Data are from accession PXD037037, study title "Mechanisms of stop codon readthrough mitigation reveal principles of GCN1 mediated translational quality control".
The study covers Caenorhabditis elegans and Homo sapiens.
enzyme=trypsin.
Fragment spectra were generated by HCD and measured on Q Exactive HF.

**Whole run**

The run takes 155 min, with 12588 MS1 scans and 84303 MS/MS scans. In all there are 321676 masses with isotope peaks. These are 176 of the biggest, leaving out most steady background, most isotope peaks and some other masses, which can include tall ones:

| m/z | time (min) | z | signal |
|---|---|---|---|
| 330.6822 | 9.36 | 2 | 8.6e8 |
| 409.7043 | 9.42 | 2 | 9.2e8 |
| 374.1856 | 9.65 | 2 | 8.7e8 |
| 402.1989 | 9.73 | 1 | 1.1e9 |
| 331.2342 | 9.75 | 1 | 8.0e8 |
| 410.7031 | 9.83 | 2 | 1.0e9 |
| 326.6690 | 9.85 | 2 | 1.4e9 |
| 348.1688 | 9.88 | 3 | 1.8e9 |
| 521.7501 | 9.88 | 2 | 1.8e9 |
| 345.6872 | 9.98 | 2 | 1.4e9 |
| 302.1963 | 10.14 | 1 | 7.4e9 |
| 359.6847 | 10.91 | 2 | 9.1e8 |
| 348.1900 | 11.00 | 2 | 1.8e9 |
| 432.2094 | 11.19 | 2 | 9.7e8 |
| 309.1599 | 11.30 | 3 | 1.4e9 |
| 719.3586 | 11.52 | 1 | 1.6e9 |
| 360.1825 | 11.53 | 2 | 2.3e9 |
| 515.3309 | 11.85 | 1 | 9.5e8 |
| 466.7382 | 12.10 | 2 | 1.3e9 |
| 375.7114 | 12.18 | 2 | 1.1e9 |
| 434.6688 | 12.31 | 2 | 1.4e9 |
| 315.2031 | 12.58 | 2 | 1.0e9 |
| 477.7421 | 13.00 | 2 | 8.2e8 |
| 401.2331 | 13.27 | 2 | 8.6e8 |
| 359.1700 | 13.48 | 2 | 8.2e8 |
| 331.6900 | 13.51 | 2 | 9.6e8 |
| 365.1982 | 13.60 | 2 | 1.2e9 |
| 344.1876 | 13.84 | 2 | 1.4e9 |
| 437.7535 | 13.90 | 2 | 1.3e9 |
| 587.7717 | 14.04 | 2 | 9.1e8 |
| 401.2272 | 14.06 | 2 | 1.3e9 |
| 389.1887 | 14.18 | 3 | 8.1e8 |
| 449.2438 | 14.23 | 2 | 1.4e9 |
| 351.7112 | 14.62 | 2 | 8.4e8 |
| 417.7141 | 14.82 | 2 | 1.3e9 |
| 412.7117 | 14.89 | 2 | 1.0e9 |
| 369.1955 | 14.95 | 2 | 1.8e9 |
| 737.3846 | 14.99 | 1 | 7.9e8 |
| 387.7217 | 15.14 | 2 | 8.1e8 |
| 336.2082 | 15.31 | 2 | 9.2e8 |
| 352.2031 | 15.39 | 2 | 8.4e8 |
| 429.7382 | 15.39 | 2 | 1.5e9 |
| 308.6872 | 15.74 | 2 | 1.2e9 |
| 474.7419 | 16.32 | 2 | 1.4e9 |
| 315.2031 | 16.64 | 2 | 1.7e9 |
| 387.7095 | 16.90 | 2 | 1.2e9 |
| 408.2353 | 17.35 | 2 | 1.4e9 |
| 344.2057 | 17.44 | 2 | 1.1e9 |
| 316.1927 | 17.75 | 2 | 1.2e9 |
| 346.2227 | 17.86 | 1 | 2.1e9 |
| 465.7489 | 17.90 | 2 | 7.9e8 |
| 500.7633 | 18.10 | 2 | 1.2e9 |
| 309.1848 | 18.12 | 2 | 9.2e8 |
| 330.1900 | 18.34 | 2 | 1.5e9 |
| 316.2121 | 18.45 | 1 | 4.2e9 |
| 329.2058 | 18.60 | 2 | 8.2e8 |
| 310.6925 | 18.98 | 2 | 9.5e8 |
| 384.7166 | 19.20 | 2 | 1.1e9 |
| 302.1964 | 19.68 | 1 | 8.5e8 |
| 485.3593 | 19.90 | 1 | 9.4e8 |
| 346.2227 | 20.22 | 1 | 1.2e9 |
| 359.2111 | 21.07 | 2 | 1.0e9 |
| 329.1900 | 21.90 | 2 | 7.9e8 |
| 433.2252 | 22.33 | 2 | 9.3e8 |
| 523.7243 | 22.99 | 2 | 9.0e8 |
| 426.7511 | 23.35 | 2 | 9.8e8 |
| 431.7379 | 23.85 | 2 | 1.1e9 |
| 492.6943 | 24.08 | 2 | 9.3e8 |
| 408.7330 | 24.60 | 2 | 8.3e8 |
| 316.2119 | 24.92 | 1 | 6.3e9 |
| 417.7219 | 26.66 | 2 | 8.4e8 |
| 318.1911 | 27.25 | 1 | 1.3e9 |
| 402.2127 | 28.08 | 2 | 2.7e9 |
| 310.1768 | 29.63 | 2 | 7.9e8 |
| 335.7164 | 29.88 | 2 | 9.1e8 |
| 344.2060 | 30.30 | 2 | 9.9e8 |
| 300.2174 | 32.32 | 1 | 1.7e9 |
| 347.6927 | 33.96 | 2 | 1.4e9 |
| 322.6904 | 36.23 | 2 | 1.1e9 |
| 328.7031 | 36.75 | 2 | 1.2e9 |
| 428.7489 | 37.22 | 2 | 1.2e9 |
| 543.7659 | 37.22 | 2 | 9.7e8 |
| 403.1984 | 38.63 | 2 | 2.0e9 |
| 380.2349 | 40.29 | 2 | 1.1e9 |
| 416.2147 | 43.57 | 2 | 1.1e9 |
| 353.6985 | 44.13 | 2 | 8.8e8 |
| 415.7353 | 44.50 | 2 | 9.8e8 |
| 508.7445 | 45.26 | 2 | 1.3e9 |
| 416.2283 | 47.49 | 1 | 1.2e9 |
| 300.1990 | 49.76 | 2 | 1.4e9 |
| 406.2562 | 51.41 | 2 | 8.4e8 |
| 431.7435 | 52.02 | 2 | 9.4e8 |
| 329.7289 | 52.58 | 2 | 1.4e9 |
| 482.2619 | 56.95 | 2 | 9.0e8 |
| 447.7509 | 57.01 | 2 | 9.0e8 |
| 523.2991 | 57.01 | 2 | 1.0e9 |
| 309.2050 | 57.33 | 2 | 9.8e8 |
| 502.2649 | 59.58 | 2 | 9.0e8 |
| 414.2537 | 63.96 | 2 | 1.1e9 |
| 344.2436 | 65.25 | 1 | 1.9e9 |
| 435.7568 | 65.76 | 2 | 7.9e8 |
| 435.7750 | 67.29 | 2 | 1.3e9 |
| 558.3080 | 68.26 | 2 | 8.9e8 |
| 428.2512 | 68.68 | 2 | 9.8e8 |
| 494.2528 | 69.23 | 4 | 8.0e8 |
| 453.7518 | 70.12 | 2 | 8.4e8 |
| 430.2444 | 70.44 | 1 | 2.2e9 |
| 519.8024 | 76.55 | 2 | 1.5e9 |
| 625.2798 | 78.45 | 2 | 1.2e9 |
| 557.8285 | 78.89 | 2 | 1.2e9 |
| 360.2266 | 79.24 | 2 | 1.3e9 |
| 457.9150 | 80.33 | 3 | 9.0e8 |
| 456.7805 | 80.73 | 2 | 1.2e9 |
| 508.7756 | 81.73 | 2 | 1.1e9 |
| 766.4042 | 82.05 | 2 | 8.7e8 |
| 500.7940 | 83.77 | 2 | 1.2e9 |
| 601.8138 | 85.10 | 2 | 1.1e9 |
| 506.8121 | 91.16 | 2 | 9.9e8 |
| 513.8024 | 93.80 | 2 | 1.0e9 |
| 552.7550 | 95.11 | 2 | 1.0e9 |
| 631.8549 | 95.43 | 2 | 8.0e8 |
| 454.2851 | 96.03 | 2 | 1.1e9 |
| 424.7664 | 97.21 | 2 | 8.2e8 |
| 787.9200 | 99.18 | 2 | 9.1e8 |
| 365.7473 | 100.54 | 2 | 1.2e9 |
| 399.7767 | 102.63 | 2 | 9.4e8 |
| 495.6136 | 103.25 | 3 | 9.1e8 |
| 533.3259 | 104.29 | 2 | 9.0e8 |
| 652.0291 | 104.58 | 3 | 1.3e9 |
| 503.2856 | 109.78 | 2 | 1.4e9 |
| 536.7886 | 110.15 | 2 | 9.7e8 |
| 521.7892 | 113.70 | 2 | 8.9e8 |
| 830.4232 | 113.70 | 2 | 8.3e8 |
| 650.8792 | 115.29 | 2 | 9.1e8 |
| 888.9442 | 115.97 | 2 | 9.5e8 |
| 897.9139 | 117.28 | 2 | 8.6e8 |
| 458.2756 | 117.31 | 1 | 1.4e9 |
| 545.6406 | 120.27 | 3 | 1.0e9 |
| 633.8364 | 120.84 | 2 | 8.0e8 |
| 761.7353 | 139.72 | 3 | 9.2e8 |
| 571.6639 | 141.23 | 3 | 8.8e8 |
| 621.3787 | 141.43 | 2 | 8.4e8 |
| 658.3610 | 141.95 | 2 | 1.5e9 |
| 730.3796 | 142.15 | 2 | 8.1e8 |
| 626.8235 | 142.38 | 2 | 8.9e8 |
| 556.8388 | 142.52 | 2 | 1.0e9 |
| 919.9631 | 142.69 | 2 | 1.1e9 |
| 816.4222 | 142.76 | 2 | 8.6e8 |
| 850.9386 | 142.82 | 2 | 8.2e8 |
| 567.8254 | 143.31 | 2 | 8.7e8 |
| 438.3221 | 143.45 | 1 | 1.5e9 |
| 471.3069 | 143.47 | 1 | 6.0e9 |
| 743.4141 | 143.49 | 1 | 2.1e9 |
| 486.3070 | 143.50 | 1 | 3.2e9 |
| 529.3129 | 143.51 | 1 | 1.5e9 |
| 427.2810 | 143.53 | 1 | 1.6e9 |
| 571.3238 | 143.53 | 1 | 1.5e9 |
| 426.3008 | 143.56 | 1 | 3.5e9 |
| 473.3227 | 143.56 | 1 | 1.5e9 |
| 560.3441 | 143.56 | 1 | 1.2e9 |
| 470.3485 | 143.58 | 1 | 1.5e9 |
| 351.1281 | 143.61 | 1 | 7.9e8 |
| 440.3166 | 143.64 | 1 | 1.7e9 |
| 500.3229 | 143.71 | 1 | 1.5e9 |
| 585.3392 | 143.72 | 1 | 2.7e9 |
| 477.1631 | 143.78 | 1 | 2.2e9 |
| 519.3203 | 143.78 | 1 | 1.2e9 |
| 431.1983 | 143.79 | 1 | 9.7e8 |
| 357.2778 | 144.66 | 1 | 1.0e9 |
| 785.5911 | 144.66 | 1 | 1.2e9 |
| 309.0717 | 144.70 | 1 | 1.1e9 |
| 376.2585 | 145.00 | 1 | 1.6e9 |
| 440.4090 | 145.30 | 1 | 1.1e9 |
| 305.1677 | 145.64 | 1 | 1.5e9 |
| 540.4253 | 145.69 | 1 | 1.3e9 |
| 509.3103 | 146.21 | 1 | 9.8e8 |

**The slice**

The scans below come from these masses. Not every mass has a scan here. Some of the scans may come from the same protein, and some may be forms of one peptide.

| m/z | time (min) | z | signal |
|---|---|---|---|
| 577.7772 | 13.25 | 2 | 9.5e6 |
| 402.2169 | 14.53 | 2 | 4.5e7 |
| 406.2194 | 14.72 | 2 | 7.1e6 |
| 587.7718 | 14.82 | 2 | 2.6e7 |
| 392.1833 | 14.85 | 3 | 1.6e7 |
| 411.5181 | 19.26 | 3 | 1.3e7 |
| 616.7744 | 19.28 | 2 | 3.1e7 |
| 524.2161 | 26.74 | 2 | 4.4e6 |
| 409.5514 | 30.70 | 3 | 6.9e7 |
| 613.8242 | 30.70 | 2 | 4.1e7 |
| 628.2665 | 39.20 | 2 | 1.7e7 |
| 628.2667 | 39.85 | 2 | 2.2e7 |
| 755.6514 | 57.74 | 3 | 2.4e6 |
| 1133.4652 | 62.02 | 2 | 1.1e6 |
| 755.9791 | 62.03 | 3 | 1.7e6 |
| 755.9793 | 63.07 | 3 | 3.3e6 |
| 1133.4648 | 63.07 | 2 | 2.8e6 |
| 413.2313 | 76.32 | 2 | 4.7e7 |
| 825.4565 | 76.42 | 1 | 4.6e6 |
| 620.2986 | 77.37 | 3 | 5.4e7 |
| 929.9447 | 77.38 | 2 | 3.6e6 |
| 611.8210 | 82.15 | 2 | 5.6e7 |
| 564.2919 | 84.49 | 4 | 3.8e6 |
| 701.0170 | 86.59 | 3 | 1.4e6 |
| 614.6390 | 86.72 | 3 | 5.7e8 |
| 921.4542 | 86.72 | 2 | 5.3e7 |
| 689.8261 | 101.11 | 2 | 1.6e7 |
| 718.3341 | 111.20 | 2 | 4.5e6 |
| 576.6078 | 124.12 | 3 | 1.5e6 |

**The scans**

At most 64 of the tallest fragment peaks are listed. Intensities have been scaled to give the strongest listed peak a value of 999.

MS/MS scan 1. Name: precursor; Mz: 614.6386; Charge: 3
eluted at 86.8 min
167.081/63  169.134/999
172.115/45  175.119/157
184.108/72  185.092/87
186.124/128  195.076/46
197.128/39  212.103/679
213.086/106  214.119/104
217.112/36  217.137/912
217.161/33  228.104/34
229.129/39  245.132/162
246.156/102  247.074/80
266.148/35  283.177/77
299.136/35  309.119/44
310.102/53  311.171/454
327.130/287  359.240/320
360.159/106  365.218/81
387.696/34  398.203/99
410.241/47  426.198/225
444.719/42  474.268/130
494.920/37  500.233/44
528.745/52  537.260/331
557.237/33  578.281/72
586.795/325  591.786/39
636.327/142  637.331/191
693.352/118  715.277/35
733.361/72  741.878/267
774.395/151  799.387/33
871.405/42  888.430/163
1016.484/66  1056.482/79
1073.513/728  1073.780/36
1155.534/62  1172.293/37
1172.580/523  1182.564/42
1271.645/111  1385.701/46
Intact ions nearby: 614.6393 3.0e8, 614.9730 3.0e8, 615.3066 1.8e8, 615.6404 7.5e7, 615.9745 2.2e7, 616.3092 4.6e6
Labelled peaks:
y1: 175.12
y2: 246.16
y3: 359.24
y4: 474.27
y5: 637.33
y6: 774.40
y6^2: 387.70
y7: 888.43
y7^2: 444.72
y8: 1016.48
y9: 1073.51
y9^2: 537.26
y10: 1172.58
y10^2: 586.80
y11: 1271.65
y11^2: 636.33
y12: 1385.70
y12^2: 693.35
y13^2: 741.88
y13^3: 494.92
y14^2: 799.39
b2: 245.13
b3: 360.16
y2-17: 229.13
y7-17: 871.41
y8-17^2: 500.23
y9-17: 1056.48
y9-17^2: 528.75
y10-17^2: 578.28
y13-17^2: 733.36
a2: 217.14
internal PN-28: 184.11
internal DP-28: 185.09
internal NV-28: 186.12
internal PN: 212.10
internal DP: 213.09
internal NV: 214.12
internal MD: 247.07
internal PNV: 311.17
internal DPN: 327.13
internal PNVV: 410.24
internal DPNV: 426.20
Putative IDs:
#1 IMDPNVVGQNHYDIAR 0.99
From: ATP synthase subunit beta, mitochondrial (atp-2, P46561)

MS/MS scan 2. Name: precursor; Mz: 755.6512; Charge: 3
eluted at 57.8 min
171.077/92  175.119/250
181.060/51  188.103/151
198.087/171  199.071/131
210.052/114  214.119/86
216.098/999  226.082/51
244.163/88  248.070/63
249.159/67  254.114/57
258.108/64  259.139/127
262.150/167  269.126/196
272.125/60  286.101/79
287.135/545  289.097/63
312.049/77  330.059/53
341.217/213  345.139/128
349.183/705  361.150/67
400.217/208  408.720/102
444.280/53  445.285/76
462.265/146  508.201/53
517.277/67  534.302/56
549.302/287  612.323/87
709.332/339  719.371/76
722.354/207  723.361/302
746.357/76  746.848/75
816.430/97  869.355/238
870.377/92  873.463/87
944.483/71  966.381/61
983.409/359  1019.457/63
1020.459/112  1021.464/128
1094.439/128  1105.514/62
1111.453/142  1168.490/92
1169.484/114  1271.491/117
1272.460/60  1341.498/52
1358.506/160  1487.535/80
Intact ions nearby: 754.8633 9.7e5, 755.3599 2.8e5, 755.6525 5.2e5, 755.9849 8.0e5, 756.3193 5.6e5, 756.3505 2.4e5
Labelled peaks:
y1: 175.12
y2: 262.15
y3: 349.18
y4: 462.27
y5: 549.30
y6: 709.33
y7: 869.36
y8: 983.41
y9: 1111.45
y10: 1271.49
y11: 1358.51
b2: 216.10
b3: 287.14
b4: 400.22
y8-17: 966.38
y9-17: 1094.44
y11-17: 1341.50
b2-18: 198.09
b2-17: 199.07
b3-18: 269.13
a2: 188.10
a3: 259.14
internal SC(cam): 248.07
internal QE: 258.11
internal C(cam)Q: 289.10
internal SQE: 345.14
internal YSQE: 508.20
Putative IDs:
#1 NTAIYSQESC(cam)QNC(cam)C(cam)SISSR 0.99
From: Secreted protein (perm-2, O44145)

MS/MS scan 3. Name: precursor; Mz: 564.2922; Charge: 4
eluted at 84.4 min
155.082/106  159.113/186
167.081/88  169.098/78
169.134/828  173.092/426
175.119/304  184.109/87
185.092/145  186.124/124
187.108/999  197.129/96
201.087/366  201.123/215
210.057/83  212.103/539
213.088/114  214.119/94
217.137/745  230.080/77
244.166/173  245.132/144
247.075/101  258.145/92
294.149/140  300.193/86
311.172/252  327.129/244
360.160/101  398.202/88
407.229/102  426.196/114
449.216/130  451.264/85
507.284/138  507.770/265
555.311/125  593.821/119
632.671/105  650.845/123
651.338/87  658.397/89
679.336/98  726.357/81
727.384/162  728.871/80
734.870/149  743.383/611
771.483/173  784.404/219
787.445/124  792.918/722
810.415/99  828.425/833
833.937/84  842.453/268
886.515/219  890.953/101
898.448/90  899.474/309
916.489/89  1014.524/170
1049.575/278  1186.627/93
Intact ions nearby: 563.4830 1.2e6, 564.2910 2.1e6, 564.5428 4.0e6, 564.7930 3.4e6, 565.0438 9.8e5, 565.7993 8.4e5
Compared with scan 1, the neutral mass is about 412.25 Da heavier. The peaks in common include scan 1's b2 and b3. Moved by the same mass: that scan's y2 to 658.40 (y6 here), y3 to 771.48 (y7 here), y4 to 886.52 (y8 here), y5 to 1049.58 (y9 here), y6 to 1186.63 (y10 here).
Labelled peaks:
y6: 658.40
y7: 771.48
y8: 886.52
y9: 1049.58
y10: 1186.63
y10^2: 593.82
y11^2: 650.85
y13^2: 743.38
y14^2: 792.92
y15^2: 842.45
y16^2: 899.47
b2: 245.13
b3: 360.16
y2-17: 258.15
y13-17^2: 734.87
y14-17^2: 784.40
y15-17^2: 833.94
y16-17^2: 890.95
a2: 217.14
internal PNV: 311.17
internal DPN: 327.13
Putative IDs:
#1 IMDPNVVGQNHYDIARGVQK 0.99
From: ATP synthase subunit beta, mitochondrial (atp-2, P46561)

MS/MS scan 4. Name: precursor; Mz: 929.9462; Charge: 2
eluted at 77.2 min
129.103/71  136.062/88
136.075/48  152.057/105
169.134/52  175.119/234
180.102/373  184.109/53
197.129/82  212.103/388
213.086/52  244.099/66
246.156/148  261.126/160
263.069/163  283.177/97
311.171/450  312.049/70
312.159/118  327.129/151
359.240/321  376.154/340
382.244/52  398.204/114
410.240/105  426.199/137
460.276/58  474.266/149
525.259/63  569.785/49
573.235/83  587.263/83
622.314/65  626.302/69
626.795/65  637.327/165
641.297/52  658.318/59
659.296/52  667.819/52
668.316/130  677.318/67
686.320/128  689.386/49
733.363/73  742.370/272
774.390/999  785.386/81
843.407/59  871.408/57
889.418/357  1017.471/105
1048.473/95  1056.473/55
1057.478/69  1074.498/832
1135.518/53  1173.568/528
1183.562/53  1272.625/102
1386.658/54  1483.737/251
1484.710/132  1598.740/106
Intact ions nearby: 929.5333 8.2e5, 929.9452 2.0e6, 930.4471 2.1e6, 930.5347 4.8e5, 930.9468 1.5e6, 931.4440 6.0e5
Against scan 1, the neutral mass is about 16.98 Da heavier. The peaks in common include scan 1's y1, y2, y3, y4, y5 and y6.
Labelled peaks:
y1: 175.12
y2: 246.16
y3: 359.24
y4: 474.27
y5: 637.33
y6: 774.39
y7: 889.42
y8: 1017.47
y9: 1074.50
y10: 1173.57
y11: 1272.63
y12: 1386.66
y13: 1483.74
y13^2: 742.37
y14: 1598.74
b2: 261.13
b3: 376.15
b6: 686.32
b7: 785.39
y7-18: 871.41
y9-18: 1056.47
y9-17: 1057.48
y13-18^2: 733.36
b2-64: 197.13
b6-18: 668.32
a6: 658.32
internal PN-28: 184.11
internal PN: 212.10
internal DP: 213.09
internal M(ox)D: 263.07
internal PNV: 311.17
internal DPN: 327.13
internal PNVV: 410.24
internal DPNV: 426.20
imm Y: 136.08
Putative IDs:
#1 IM(ox)DPNVVGQN(deam)HYDIAR 0.98
From: ATP synthase subunit beta, mitochondrial (atp-2, P46561)

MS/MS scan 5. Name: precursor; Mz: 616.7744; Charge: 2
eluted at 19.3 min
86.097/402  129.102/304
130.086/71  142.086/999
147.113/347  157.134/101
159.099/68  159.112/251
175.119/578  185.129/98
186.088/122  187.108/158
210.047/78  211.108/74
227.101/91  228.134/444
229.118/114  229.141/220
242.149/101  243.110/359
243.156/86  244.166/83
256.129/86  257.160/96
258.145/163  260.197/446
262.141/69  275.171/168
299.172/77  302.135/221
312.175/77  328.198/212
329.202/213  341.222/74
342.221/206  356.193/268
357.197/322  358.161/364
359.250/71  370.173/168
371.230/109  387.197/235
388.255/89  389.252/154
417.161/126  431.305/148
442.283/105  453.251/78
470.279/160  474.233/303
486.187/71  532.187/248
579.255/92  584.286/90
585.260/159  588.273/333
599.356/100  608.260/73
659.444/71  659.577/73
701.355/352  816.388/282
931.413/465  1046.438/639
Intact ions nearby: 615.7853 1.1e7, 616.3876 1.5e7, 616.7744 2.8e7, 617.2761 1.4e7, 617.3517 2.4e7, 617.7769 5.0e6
Labelled peaks:
y1: 175.12
y3: 387.20
y4: 474.23
y5: 588.27
y6: 701.36
y7: 816.39
y8: 931.41
y9: 1046.44
b2: 302.14
b3: 417.16
b4: 532.19
y3-17: 370.17
a1: 159.11
precursor-17^2: 608.26
imm L/I: 86.10
Putative IDs:
#1 K(cm)DDDLNSPDR 0.75
From: Secreted protein (perm-2, O44145), if the peptide is right

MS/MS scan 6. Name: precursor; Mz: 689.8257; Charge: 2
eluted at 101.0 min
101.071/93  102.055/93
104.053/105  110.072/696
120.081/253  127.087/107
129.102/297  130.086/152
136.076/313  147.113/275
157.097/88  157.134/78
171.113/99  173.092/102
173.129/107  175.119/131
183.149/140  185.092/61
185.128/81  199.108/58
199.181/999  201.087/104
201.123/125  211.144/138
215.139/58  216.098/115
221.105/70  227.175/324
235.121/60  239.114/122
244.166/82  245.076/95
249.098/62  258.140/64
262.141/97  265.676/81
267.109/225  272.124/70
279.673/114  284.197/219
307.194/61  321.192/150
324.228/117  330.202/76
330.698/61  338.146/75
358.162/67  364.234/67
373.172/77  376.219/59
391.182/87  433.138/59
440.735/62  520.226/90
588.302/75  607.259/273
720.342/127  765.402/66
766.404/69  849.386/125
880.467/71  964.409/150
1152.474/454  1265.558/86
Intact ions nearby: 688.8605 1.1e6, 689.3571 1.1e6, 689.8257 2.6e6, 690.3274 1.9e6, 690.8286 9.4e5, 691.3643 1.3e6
Labelled peaks:
y1: 147.11
y2: 262.14
y3: 391.18
y4: 520.23
y5: 607.26
y6: 720.34
y7: 849.39
y8: 964.41
y10: 1152.47
y11: 1265.56
b2: 227.18
b3: 284.20
y1-18: 129.10
y1-17: 130.09
y3-18: 373.17
a2: 199.18
internal DEL: 358.16
internal GMDE: 433.14
imm E: 102.06
imm M: 104.05
Putative IDs:
#1 ILGMDELSEEDK 0.99
From: ATP synthase subunit beta, mitochondrial (atp-2, P46561) (or a close relative)

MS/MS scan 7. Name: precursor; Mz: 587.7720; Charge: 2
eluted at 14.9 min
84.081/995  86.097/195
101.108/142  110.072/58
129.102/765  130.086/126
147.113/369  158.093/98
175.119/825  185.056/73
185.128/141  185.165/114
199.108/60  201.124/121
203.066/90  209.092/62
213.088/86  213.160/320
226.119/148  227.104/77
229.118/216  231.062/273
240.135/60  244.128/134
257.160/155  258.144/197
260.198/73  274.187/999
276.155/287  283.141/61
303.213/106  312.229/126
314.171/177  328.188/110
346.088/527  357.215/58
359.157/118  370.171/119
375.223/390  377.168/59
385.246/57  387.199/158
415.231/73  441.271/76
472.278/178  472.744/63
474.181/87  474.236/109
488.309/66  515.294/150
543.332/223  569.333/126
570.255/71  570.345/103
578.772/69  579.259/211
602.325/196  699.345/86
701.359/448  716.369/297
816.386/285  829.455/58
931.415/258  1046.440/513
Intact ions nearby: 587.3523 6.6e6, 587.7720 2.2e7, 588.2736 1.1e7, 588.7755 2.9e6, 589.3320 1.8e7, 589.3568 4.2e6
Labelled peaks:
y1: 175.12
y3: 387.20
y4: 474.24
y6: 701.36
y7: 816.39
y8: 931.42
y9: 1046.44
b2: 244.13
b3: 359.16
b4: 474.18
y1-17: 158.09
y3-17: 370.17
b2-18: 226.12
b2-17: 227.10
a1: 101.11
precursor-18^2: 578.77
precursor-17^2: 579.26
internal DDD: 346.09
imm K-17: 84.08
imm L/I: 86.10
Putative IDs:
#1 KDDDLNSPDR 0.99
From: Secreted protein (perm-2, O44145)

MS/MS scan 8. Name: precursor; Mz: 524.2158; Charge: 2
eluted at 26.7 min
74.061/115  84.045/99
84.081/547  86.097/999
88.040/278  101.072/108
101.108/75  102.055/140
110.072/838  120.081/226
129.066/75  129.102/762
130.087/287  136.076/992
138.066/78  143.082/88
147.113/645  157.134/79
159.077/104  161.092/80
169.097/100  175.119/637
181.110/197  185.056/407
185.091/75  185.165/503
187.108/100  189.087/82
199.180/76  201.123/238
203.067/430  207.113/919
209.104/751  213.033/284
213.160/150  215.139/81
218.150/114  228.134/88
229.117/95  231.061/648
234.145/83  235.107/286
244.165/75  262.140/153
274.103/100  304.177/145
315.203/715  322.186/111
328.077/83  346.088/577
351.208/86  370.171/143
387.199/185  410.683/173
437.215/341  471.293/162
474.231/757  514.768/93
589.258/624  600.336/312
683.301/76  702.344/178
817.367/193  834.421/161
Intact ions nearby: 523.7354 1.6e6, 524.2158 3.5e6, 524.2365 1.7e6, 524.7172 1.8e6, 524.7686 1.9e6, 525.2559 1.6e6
Against scan 7, this peptide measures about 127.11 Da lighter. Shared peaks include that scan's y1, y3 and y4.
Labelled peaks:
y1: 175.12
y3: 387.20
y4: 474.23
y5: 589.26
y6: 702.34
y7: 817.37
b2: 231.06
b3: 346.09
y3-17: 370.17
b3-18: 328.08
a1: 88.04
a2: 203.07
imm L/I: 86.10
Putative IDs:
#1 DDDLN(deam)SPDR 0.99
From: Secreted protein (perm-2, O44145)

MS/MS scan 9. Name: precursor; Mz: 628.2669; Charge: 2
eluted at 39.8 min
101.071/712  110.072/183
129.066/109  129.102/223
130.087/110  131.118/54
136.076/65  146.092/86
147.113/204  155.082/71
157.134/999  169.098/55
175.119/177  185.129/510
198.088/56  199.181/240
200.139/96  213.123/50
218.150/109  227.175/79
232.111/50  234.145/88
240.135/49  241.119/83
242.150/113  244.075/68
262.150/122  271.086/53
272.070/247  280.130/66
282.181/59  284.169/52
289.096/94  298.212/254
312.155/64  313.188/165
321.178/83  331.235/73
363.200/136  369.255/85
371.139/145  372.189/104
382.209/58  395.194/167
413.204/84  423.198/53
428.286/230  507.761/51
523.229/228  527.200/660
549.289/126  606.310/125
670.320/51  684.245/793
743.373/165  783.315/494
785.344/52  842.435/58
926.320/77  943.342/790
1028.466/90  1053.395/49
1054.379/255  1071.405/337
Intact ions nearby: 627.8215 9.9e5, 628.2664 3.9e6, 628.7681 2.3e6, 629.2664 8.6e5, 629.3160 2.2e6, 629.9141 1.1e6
Labelled peaks: nothing assigned
Putative IDs: none found

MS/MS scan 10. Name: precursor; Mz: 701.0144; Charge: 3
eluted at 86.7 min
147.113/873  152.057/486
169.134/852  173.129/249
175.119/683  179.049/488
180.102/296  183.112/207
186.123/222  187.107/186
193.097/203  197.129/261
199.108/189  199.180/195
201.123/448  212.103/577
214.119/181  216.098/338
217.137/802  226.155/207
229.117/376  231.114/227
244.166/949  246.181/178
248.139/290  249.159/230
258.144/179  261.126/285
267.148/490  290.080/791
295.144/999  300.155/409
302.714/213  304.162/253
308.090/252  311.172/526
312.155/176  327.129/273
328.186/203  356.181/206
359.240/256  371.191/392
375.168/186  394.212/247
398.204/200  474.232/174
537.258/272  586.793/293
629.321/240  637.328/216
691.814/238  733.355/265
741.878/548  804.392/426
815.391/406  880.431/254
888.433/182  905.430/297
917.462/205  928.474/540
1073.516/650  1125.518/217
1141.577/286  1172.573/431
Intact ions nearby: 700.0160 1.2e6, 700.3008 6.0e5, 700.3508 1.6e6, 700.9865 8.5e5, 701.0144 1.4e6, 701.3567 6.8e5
Compared with scan 4, this peptide measures about 242.14 Da heavier. Recurring here: that scan's y1, y3 and y5.
Labelled peaks:
y1: 175.12
y3: 359.24
y5: 637.33
y7: 888.43
y9: 1073.52
y9^2: 537.26
y10: 1172.57
y10^2: 586.79
y13^2: 741.88
y13-17^2: 733.36
Putative IDs:
#1 SRIM(ox)DPNVVGQNHYDIAR 0.85
From: ATP synthase subunit beta, mitochondrial (atp-2, P46561)

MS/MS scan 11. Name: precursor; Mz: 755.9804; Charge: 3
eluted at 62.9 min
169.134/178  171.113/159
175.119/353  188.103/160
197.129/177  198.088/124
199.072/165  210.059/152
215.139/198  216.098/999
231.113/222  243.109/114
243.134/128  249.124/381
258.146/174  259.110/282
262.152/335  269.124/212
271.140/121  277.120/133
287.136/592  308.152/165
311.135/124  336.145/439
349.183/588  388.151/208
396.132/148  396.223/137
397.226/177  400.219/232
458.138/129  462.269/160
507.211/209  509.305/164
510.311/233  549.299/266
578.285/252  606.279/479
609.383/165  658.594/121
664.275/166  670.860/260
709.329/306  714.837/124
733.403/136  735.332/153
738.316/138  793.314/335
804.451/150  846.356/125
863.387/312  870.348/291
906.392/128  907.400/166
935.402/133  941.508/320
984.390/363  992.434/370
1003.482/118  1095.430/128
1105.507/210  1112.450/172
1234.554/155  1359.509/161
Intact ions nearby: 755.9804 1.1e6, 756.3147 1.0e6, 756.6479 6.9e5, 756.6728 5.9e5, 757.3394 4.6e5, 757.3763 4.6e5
Against scan 2, the neutral mass is about 0.99 Da heavier. The peaks in common include that scan's b3, b4, y1, y2, y3, y4, y5 and y6. Moved by the same mass: that scan's y8 to 984.39, y9 to 1112.45, y11 to 1359.51.
Labelled peaks:
y1: 175.12
y2: 262.15
y3: 349.18
y4: 462.27
y5: 549.30
y6: 709.33
y8: 984.39
y9: 1112.45
y11: 1359.51
b2: 216.10
b3: 287.14
b4: 400.22
y9-17: 1095.43
b2-18: 198.09
b2-17: 199.07
b3-18: 269.12
a2: 188.10
Putative IDs:
#1 NTAIYSQESC(cam)QN(deam)C(cam)C(cam)SISSR 0.99
From: Secreted protein (perm-2, O44145)

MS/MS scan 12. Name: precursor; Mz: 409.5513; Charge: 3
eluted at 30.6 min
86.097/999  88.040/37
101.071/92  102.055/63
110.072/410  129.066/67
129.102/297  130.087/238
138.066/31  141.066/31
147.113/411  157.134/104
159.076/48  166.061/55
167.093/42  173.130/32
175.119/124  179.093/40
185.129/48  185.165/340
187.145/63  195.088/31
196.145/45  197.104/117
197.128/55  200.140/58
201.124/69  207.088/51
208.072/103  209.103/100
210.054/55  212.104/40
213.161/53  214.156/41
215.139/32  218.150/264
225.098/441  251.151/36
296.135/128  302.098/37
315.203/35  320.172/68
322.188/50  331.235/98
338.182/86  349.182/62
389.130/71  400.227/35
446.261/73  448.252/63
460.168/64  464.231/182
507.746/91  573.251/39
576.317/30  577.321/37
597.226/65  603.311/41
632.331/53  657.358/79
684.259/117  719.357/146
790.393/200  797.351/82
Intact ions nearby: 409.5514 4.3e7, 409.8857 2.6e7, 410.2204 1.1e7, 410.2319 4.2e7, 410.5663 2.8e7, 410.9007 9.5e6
Labelled peaks:
y1: 147.11
y2: 218.15
y3: 331.24
y4: 446.26
y6: 632.33
y7: 719.36
y8: 790.39
y9^2: 464.23
y10^2: 507.75
b2: 213.16
y1-18: 129.10
y1-17: 130.09
y2-18: 200.14
y2-17: 201.12
a2: 185.17
internal AS-18: 141.07
internal IA-28: 157.13
internal AS: 159.08
internal IA: 185.13
internal SH-28: 197.10
internal SH-18: 207.09
internal HA: 209.10
internal SH: 225.10
internal SHA: 296.14
internal ADD: 302.10
internal ISH-18: 320.17
internal ISH: 338.18
internal SADD: 389.13
imm L/I: 86.10
imm D: 88.04
imm H: 110.07
Putative IDs:
#1 VISHASADDIAK 0.99
From: SCP2 domain-containing protein (dhs-28, Q21481)

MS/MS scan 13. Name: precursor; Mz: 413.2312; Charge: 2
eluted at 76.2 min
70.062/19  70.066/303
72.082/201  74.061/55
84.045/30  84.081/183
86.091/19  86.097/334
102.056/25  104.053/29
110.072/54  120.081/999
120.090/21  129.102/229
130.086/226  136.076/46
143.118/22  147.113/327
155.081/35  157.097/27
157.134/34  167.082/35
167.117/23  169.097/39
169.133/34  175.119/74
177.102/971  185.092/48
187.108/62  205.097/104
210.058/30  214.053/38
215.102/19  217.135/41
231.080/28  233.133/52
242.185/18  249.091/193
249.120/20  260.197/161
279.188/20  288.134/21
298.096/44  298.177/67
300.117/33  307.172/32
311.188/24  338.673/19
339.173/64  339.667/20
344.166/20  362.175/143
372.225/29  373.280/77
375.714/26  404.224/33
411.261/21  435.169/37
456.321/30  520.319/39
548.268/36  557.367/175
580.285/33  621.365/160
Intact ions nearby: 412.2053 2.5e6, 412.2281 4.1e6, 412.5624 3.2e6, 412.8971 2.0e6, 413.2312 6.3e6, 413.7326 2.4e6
Labelled peaks:
y1: 147.11
y2: 260.20
y3: 373.28
y4: 520.32
y5: 621.37
y5^2: 311.19
b2: 205.10
y1-18: 129.10
y1-17: 130.09
y2-18: 242.19
y4-64: 456.32
y5-64: 557.37
y5-64^2: 279.19
y6-18^2: 375.71
b3-18: 288.13
b4-18: 435.17
a2: 177.10
precursor-18^2: 404.22
internal TM(ox)-18: 231.08
internal TM(ox): 249.09
internal TM(ox)I-18: 344.17
internal TM(ox)I: 362.18
imm T: 74.06
imm K-17: 84.08
imm L/I: 86.10
imm M: 104.05
imm F: 120.08
Putative IDs:
#1 GFTM(ox)ILK 0.99
From: ATP synthase subunit beta, mitochondrial (atp-2, P46561)

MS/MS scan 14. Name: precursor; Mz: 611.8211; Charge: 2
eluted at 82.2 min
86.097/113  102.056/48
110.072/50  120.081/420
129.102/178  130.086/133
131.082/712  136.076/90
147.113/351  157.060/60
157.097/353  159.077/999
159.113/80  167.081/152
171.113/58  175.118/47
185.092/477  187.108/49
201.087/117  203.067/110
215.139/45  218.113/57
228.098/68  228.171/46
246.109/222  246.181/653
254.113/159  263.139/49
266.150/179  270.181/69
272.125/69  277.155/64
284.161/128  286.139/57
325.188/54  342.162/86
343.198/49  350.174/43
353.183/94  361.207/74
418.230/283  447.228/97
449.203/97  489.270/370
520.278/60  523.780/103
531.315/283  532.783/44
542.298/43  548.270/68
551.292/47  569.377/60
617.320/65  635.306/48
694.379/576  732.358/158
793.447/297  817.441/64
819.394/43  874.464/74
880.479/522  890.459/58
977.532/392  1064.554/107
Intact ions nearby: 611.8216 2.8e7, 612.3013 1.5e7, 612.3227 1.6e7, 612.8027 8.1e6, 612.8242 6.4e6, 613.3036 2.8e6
Labelled peaks:
y1: 147.11
y2: 246.18
y3: 361.21
y4: 418.23
y5: 531.32
y6: 694.38
y7: 793.45
y8: 880.48
y9: 977.53
y9^2: 489.27
y10: 1064.55
y10^2: 532.78
b2: 159.08
b3: 246.11
y1-18: 129.10
y1-17: 130.09
y2-18: 228.17
y3-18: 343.20
y10-18^2: 523.78
b3-18: 228.10
a2: 131.08
a3: 218.11
internal SP-28: 157.10
internal SV-28: 159.11
internal SP-18: 167.08
internal LG: 171.11
internal SP: 185.09
internal SV: 187.11
internal SPS-18: 254.11
internal VY: 263.14
internal PSV-18: 266.15
internal SPS: 272.13
internal YL: 277.16
internal PSV: 284.16
internal LGD: 286.14
internal SVY: 350.17
internal YLGD: 449.20
imm L/I: 86.10
imm Y: 136.08
Putative IDs:
#1 SASPSVYLGDVK 0.99
From: SCP2 domain-containing protein (dhs-28, Q21481)

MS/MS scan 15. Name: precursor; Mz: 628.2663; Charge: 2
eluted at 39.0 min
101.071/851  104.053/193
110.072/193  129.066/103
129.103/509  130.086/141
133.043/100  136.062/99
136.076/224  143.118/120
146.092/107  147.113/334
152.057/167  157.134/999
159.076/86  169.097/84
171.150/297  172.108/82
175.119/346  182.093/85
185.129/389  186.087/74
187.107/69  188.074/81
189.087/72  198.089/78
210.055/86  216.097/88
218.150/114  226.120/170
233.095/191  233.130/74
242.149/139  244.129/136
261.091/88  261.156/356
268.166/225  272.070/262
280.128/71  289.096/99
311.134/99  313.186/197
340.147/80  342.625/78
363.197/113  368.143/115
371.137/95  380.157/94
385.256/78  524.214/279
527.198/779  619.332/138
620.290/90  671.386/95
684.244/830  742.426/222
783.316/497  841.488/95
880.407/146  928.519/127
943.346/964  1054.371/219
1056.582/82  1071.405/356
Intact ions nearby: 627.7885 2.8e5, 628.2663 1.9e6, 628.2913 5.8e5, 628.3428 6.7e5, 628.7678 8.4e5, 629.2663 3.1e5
Labelled peaks: nothing assigned
Putative IDs: no peptide assigned

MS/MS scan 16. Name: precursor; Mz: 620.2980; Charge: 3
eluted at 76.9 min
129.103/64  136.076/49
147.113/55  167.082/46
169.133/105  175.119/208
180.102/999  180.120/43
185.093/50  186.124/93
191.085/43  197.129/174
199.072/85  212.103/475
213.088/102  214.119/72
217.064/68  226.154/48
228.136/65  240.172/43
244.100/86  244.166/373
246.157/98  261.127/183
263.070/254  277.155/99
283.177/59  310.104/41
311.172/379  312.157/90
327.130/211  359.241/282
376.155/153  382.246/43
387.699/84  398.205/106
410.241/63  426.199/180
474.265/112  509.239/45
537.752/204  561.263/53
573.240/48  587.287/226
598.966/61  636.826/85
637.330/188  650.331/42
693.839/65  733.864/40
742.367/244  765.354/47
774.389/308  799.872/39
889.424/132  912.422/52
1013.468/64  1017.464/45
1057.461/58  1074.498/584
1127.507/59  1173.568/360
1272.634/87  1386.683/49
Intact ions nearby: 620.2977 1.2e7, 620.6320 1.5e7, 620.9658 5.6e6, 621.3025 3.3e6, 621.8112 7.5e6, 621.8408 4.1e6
Same neutral mass as scan 4, at another charge and at about the same time. Recurring here: that scan's y6, y7, y8, y9, y10, y11, y12 and y13^2.
Labelled peaks:
y1: 175.12
y2: 246.16
y3: 359.24
y3^2: 180.12
y4: 474.27
y5: 637.33
y6: 774.39
y6^2: 387.70
y7: 889.42
y8: 1017.46
y8^2: 509.24
y9: 1074.50
y9^2: 537.75
y10: 1173.57
y10^2: 587.29
y11: 1272.63
y11^2: 636.83
y12: 1386.68
y12^2: 693.84
y13^2: 742.37
y14^2: 799.87
b2: 261.13
b3: 376.16
y9-17: 1057.46
y13-17^2: 733.86
b2-64: 197.13
b3-64: 312.16
precursor-64^3: 598.97
internal DP-28: 185.09
internal NV-28: 186.12
internal PN: 212.10
internal DP: 213.09
internal NV: 214.12
internal M(ox)D: 263.07
internal PNV: 311.17
internal DPN: 327.13
internal PNVV: 410.24
internal DPNV: 426.20
imm Y: 136.08
Putative IDs:
#1 IM(ox)DPNVVGQN(deam)HYDIAR 0.98
From: ATP synthase subunit beta, mitochondrial (atp-2, P46561)

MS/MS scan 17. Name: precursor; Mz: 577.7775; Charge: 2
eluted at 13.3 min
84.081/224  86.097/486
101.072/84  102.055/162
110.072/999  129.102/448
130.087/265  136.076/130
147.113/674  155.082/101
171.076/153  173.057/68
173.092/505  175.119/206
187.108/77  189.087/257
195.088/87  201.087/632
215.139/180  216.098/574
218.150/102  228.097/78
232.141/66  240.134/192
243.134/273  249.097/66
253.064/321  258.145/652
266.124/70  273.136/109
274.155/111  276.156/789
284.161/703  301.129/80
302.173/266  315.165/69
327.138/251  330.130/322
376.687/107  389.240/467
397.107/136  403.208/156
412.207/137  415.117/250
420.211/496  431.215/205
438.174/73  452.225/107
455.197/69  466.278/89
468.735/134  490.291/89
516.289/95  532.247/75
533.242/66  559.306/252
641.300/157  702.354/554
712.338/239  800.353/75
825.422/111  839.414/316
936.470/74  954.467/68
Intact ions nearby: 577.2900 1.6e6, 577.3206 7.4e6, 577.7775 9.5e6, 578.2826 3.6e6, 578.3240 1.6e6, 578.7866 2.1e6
Labelled peaks:
y3: 327.14
y4: 455.20
y5: 641.30
y6: 712.34
y7: 825.42
y8: 954.47
b2: 201.09
b3: 330.13
y2-17: 173.06
y4-17: 438.17
y8-18^2: 468.74
a2: 173.09
internal K(cm)QH: 452.23
imm L/I: 86.10
imm Q: 101.07
imm E: 102.06
imm H: 110.07
Putative IDs:
#1 AEELAK(cm)QHGN 0.75
From: ATP synthase subunit beta, mitochondrial (atp-2, P46561), if the peptide is right

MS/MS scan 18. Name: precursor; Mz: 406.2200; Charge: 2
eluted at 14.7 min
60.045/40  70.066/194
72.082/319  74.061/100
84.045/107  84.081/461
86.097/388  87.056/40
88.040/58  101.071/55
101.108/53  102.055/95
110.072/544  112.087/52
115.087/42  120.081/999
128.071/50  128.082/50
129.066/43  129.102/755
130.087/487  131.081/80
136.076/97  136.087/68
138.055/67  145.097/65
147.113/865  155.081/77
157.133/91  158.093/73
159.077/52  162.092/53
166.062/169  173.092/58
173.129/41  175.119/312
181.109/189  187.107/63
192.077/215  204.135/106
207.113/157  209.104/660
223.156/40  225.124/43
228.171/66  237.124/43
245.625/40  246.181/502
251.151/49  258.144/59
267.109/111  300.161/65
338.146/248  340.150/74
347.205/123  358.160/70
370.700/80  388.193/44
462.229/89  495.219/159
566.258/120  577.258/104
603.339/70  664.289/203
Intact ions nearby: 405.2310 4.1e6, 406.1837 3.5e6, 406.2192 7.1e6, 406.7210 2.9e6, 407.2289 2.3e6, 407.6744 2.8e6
Labelled peaks:
y1: 147.11
y2: 246.18
y5: 603.34
y6^2: 370.70
b2: 209.10
b3: 338.15
b5: 566.26
y1-18: 129.10
y1-17: 130.09
y2-18: 228.17
a2: 181.11
internal HE: 267.11
internal ELD-18: 340.15
internal ELD: 358.16
internal HELD: 495.22
imm V: 72.08
imm E-18: 84.05
imm K-17: 84.08
imm L/I: 86.10
imm D: 88.04
imm K: 101.11
imm E: 102.06
imm H: 110.07
Putative IDs:
#1 AHELDVK 0.95
From: NOT2/NOT3/NOT5 C-terminal domain-containing protein (ntl-2, Q10923)

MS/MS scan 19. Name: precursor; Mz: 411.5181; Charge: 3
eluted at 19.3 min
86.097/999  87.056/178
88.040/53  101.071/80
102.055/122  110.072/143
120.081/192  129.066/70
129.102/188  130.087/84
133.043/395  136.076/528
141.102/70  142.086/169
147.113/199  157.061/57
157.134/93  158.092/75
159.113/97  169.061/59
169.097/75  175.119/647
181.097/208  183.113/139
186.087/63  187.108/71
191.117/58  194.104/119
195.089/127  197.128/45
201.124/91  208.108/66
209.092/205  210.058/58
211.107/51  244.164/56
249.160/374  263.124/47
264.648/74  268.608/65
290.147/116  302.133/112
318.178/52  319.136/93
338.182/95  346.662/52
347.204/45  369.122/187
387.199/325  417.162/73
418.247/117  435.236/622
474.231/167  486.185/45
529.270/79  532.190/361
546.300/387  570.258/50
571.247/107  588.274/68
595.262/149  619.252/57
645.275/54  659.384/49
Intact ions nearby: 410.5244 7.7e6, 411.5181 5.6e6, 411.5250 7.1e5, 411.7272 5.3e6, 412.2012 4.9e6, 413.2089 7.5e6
Relative to scan 7, the neutral mass is about 58.00 Da heavier. Recurring here: that scan's y1, y3 and y4. Moved by the same mass: that scan's b2 to 302.13, b3 to 417.16, b4 to 532.19.
Labelled peaks:
y1: 175.12
y2: 290.15
y3: 387.20
y3^2: 194.10
y4: 474.23
y5: 588.27
b2: 302.13
b3: 417.16
b4: 532.19
b5: 645.28
y1-17: 158.09
y5-18: 570.26
y5-17: 571.25
a1: 159.11
imm L/I: 86.10
imm N: 87.06
imm D: 88.04
Putative IDs:
#1 K(cm)DDDLNSPDR 0.70
From: Secreted protein (perm-2, O44145), if the peptide is right

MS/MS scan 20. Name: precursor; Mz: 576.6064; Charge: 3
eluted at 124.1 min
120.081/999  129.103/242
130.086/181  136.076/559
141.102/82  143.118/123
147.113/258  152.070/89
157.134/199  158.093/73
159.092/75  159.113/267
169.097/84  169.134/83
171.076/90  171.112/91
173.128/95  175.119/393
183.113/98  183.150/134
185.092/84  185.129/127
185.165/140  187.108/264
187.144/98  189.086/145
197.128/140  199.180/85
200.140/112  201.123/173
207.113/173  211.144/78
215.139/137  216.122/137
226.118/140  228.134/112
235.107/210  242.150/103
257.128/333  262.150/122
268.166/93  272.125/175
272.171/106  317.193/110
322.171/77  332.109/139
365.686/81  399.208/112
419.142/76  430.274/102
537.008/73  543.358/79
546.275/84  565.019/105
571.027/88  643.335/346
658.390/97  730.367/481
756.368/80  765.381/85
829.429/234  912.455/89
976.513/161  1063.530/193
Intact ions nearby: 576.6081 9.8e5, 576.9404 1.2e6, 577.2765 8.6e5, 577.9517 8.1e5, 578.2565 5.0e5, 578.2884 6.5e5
Labelled peaks:
y1: 175.12
y2: 262.15
y3: 399.21
y4: 546.28
y5: 643.34
y5^2: 322.17
y6: 730.37
y6^2: 365.69
y7: 829.43
y8: 976.51
y9: 1063.53
b2: 187.11
y1-17: 158.09
b2-18: 169.10
a2: 159.11
internal TDD: 332.11
internal STDD: 419.14
imm F: 120.08
Putative IDs:
#1 VSTDDFSFVSPFHSR 0.99
From: Cadherin-4 (cdh-4, Q19319)

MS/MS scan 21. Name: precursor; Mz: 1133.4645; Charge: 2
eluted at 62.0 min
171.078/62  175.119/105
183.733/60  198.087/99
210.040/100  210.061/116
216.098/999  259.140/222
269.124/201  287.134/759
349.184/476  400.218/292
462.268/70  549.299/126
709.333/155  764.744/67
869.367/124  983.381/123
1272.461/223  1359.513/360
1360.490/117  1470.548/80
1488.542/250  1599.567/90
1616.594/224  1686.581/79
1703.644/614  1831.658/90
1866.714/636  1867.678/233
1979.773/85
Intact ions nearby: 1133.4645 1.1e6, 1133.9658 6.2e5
The same neutral mass as scan 11, at another charge. The peaks in common include that scan's b3, b4, y1, y3, y4, y5, y6 and y11.
Labelled peaks:
y1: 175.12
y3: 349.18
y4: 462.27
y5: 549.30
y6: 709.33
y7: 869.37
y10: 1272.46
y11: 1359.51
y12: 1488.54
y13: 1616.59
y14: 1703.64
y15: 1866.71
y16: 1979.77
b2: 216.10
b3: 287.13
b4: 400.22
y12-18: 1470.55
y13-17: 1599.57
b2-18: 198.09
b3-18: 269.12
a3: 259.14
Putative IDs:
#1 NTAIYSQESC(cam)QN(deam)C(cam)C(cam)SISSR 0.85
#2 NTAIYSQESC(cam)Q(deam)NC(cam)C(cam)SISSR 0.15
From: Secreted protein (perm-2, O44145)

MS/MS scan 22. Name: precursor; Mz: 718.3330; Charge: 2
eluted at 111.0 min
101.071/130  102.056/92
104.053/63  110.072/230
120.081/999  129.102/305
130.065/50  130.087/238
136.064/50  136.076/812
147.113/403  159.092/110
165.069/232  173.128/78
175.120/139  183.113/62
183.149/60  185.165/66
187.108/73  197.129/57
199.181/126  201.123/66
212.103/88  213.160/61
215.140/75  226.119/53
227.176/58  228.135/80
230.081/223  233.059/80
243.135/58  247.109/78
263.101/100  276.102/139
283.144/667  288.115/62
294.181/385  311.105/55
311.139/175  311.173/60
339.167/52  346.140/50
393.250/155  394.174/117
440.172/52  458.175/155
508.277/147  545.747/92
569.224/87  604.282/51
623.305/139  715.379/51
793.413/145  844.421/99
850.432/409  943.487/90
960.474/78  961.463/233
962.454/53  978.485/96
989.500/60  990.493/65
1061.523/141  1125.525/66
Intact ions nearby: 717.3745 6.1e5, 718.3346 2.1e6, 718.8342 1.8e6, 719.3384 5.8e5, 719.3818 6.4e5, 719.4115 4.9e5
Labelled peaks:
y1: 147.11
y2: 294.18
y3: 393.25
y4: 508.28
y5: 623.31
y7: 793.41
y8: 850.43
y9: 978.49
y10: 1125.53
b2: 311.14
b3: 458.18
y1-18: 129.10
y1-17: 130.09
y9-18: 960.47
y9-17: 961.46
y10-64: 1061.52
b3-64: 394.17
a2: 283.14
internal GGI: 228.14
internal M(ox)Q: 276.10
internal YM(ox): 311.11
imm Q: 101.07
imm M: 104.05
imm F: 120.08
imm Y: 136.08
Putative IDs:
#1 FYM(ox)QGGIDDVFK 0.99
From: ATP synthase subunit beta, mitochondrial (atp-2, P46561)

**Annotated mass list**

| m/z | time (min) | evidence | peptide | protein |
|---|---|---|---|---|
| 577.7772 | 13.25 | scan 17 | AEELAK(cm)QHGN (uncertain) | atp-2, if the peptide is right |
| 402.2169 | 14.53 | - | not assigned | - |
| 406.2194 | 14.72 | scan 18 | AHELDVK | ntl-2 |
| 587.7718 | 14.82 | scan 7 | KDDDLNSPDR | perm-2 |
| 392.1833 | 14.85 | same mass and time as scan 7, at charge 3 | KDDDLNSPDR | perm-2 |
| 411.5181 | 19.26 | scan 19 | K(cm)DDDLNSPDR (uncertain) | perm-2, if the peptide is right |
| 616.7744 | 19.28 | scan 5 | K(cm)DDDLNSPDR (uncertain) | perm-2, if the peptide is right |
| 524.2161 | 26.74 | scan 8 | DDDLN(deam)SPDR | perm-2 |
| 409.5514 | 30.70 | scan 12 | VISHASADDIAK | dhs-28 |
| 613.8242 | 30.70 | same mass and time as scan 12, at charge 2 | VISHASADDIAK | dhs-28 |
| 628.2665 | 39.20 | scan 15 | not assigned | - |
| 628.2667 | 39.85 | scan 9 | not assigned | - |
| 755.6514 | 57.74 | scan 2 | NTAIYSQESC(cam)QNC(cam)C(cam)SISSR | perm-2 |
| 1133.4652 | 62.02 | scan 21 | NTAIYSQESC(cam)QN(deam)C(cam)C(cam)SISSR (site uncertain) | perm-2 |
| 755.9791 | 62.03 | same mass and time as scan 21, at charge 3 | NTAIYSQESC(cam)QN(deam)C(cam)C(cam)SISSR (site uncertain) | perm-2 |
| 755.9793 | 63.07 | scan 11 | NTAIYSQESC(cam)QN(deam)C(cam)C(cam)SISSR | perm-2 |
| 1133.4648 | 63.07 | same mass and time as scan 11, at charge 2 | NTAIYSQESC(cam)QN(deam)C(cam)C(cam)SISSR | perm-2 |
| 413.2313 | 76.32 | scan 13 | GFTM(ox)ILK | atp-2 |
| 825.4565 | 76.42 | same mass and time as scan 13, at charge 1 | GFTM(ox)ILK | atp-2 |
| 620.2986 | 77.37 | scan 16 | IM(ox)DPNVVGQN(deam)HYDIAR | atp-2 |
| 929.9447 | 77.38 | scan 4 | IM(ox)DPNVVGQN(deam)HYDIAR | atp-2 |
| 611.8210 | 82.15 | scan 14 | SASPSVYLGDVK | dhs-28 |
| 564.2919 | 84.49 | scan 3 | IMDPNVVGQNHYDIARGVQK | atp-2 |
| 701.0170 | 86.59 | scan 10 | SRIM(ox)DPNVVGQNHYDIAR | atp-2 |
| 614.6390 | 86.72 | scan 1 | IMDPNVVGQNHYDIAR | atp-2 |
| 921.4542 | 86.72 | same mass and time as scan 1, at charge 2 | IMDPNVVGQNHYDIAR | atp-2 |
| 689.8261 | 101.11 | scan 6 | ILGMDELSEEDK | atp-2 (or a close relative) |
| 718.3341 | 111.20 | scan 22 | FYM(ox)QGGIDDVFK | atp-2 |
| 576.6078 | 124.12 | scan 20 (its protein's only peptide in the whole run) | VSTDDFSFVSPFHSR | cdh-4 (rests on one peptide) |

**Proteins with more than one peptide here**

- Scans 1, 3, 4, 6, 10, 13, 16 and 22: 6 peptides of ATP synthase subunit beta, mitochondrial (atp-2, P46561). These scans cover residues 414-435, 449-460, 499-505 and 516-527 of its 538 residues. 1 of the peptides could also come from a close relative. Scan 17 may belong here too.
- Scans 2, 7, 8, 11 and 21: 3 peptides of Secreted protein (perm-2, O44145). These scans cover residues 136-154 and 182-191 of its 203 residues. Scans 5 and 19 may belong here too.
- Scans 12 and 14: 2 peptides of SCP2 domain-containing protein (dhs-28, Q21481). These scans cover residues 254-265 and 366-377 of its 436 residues.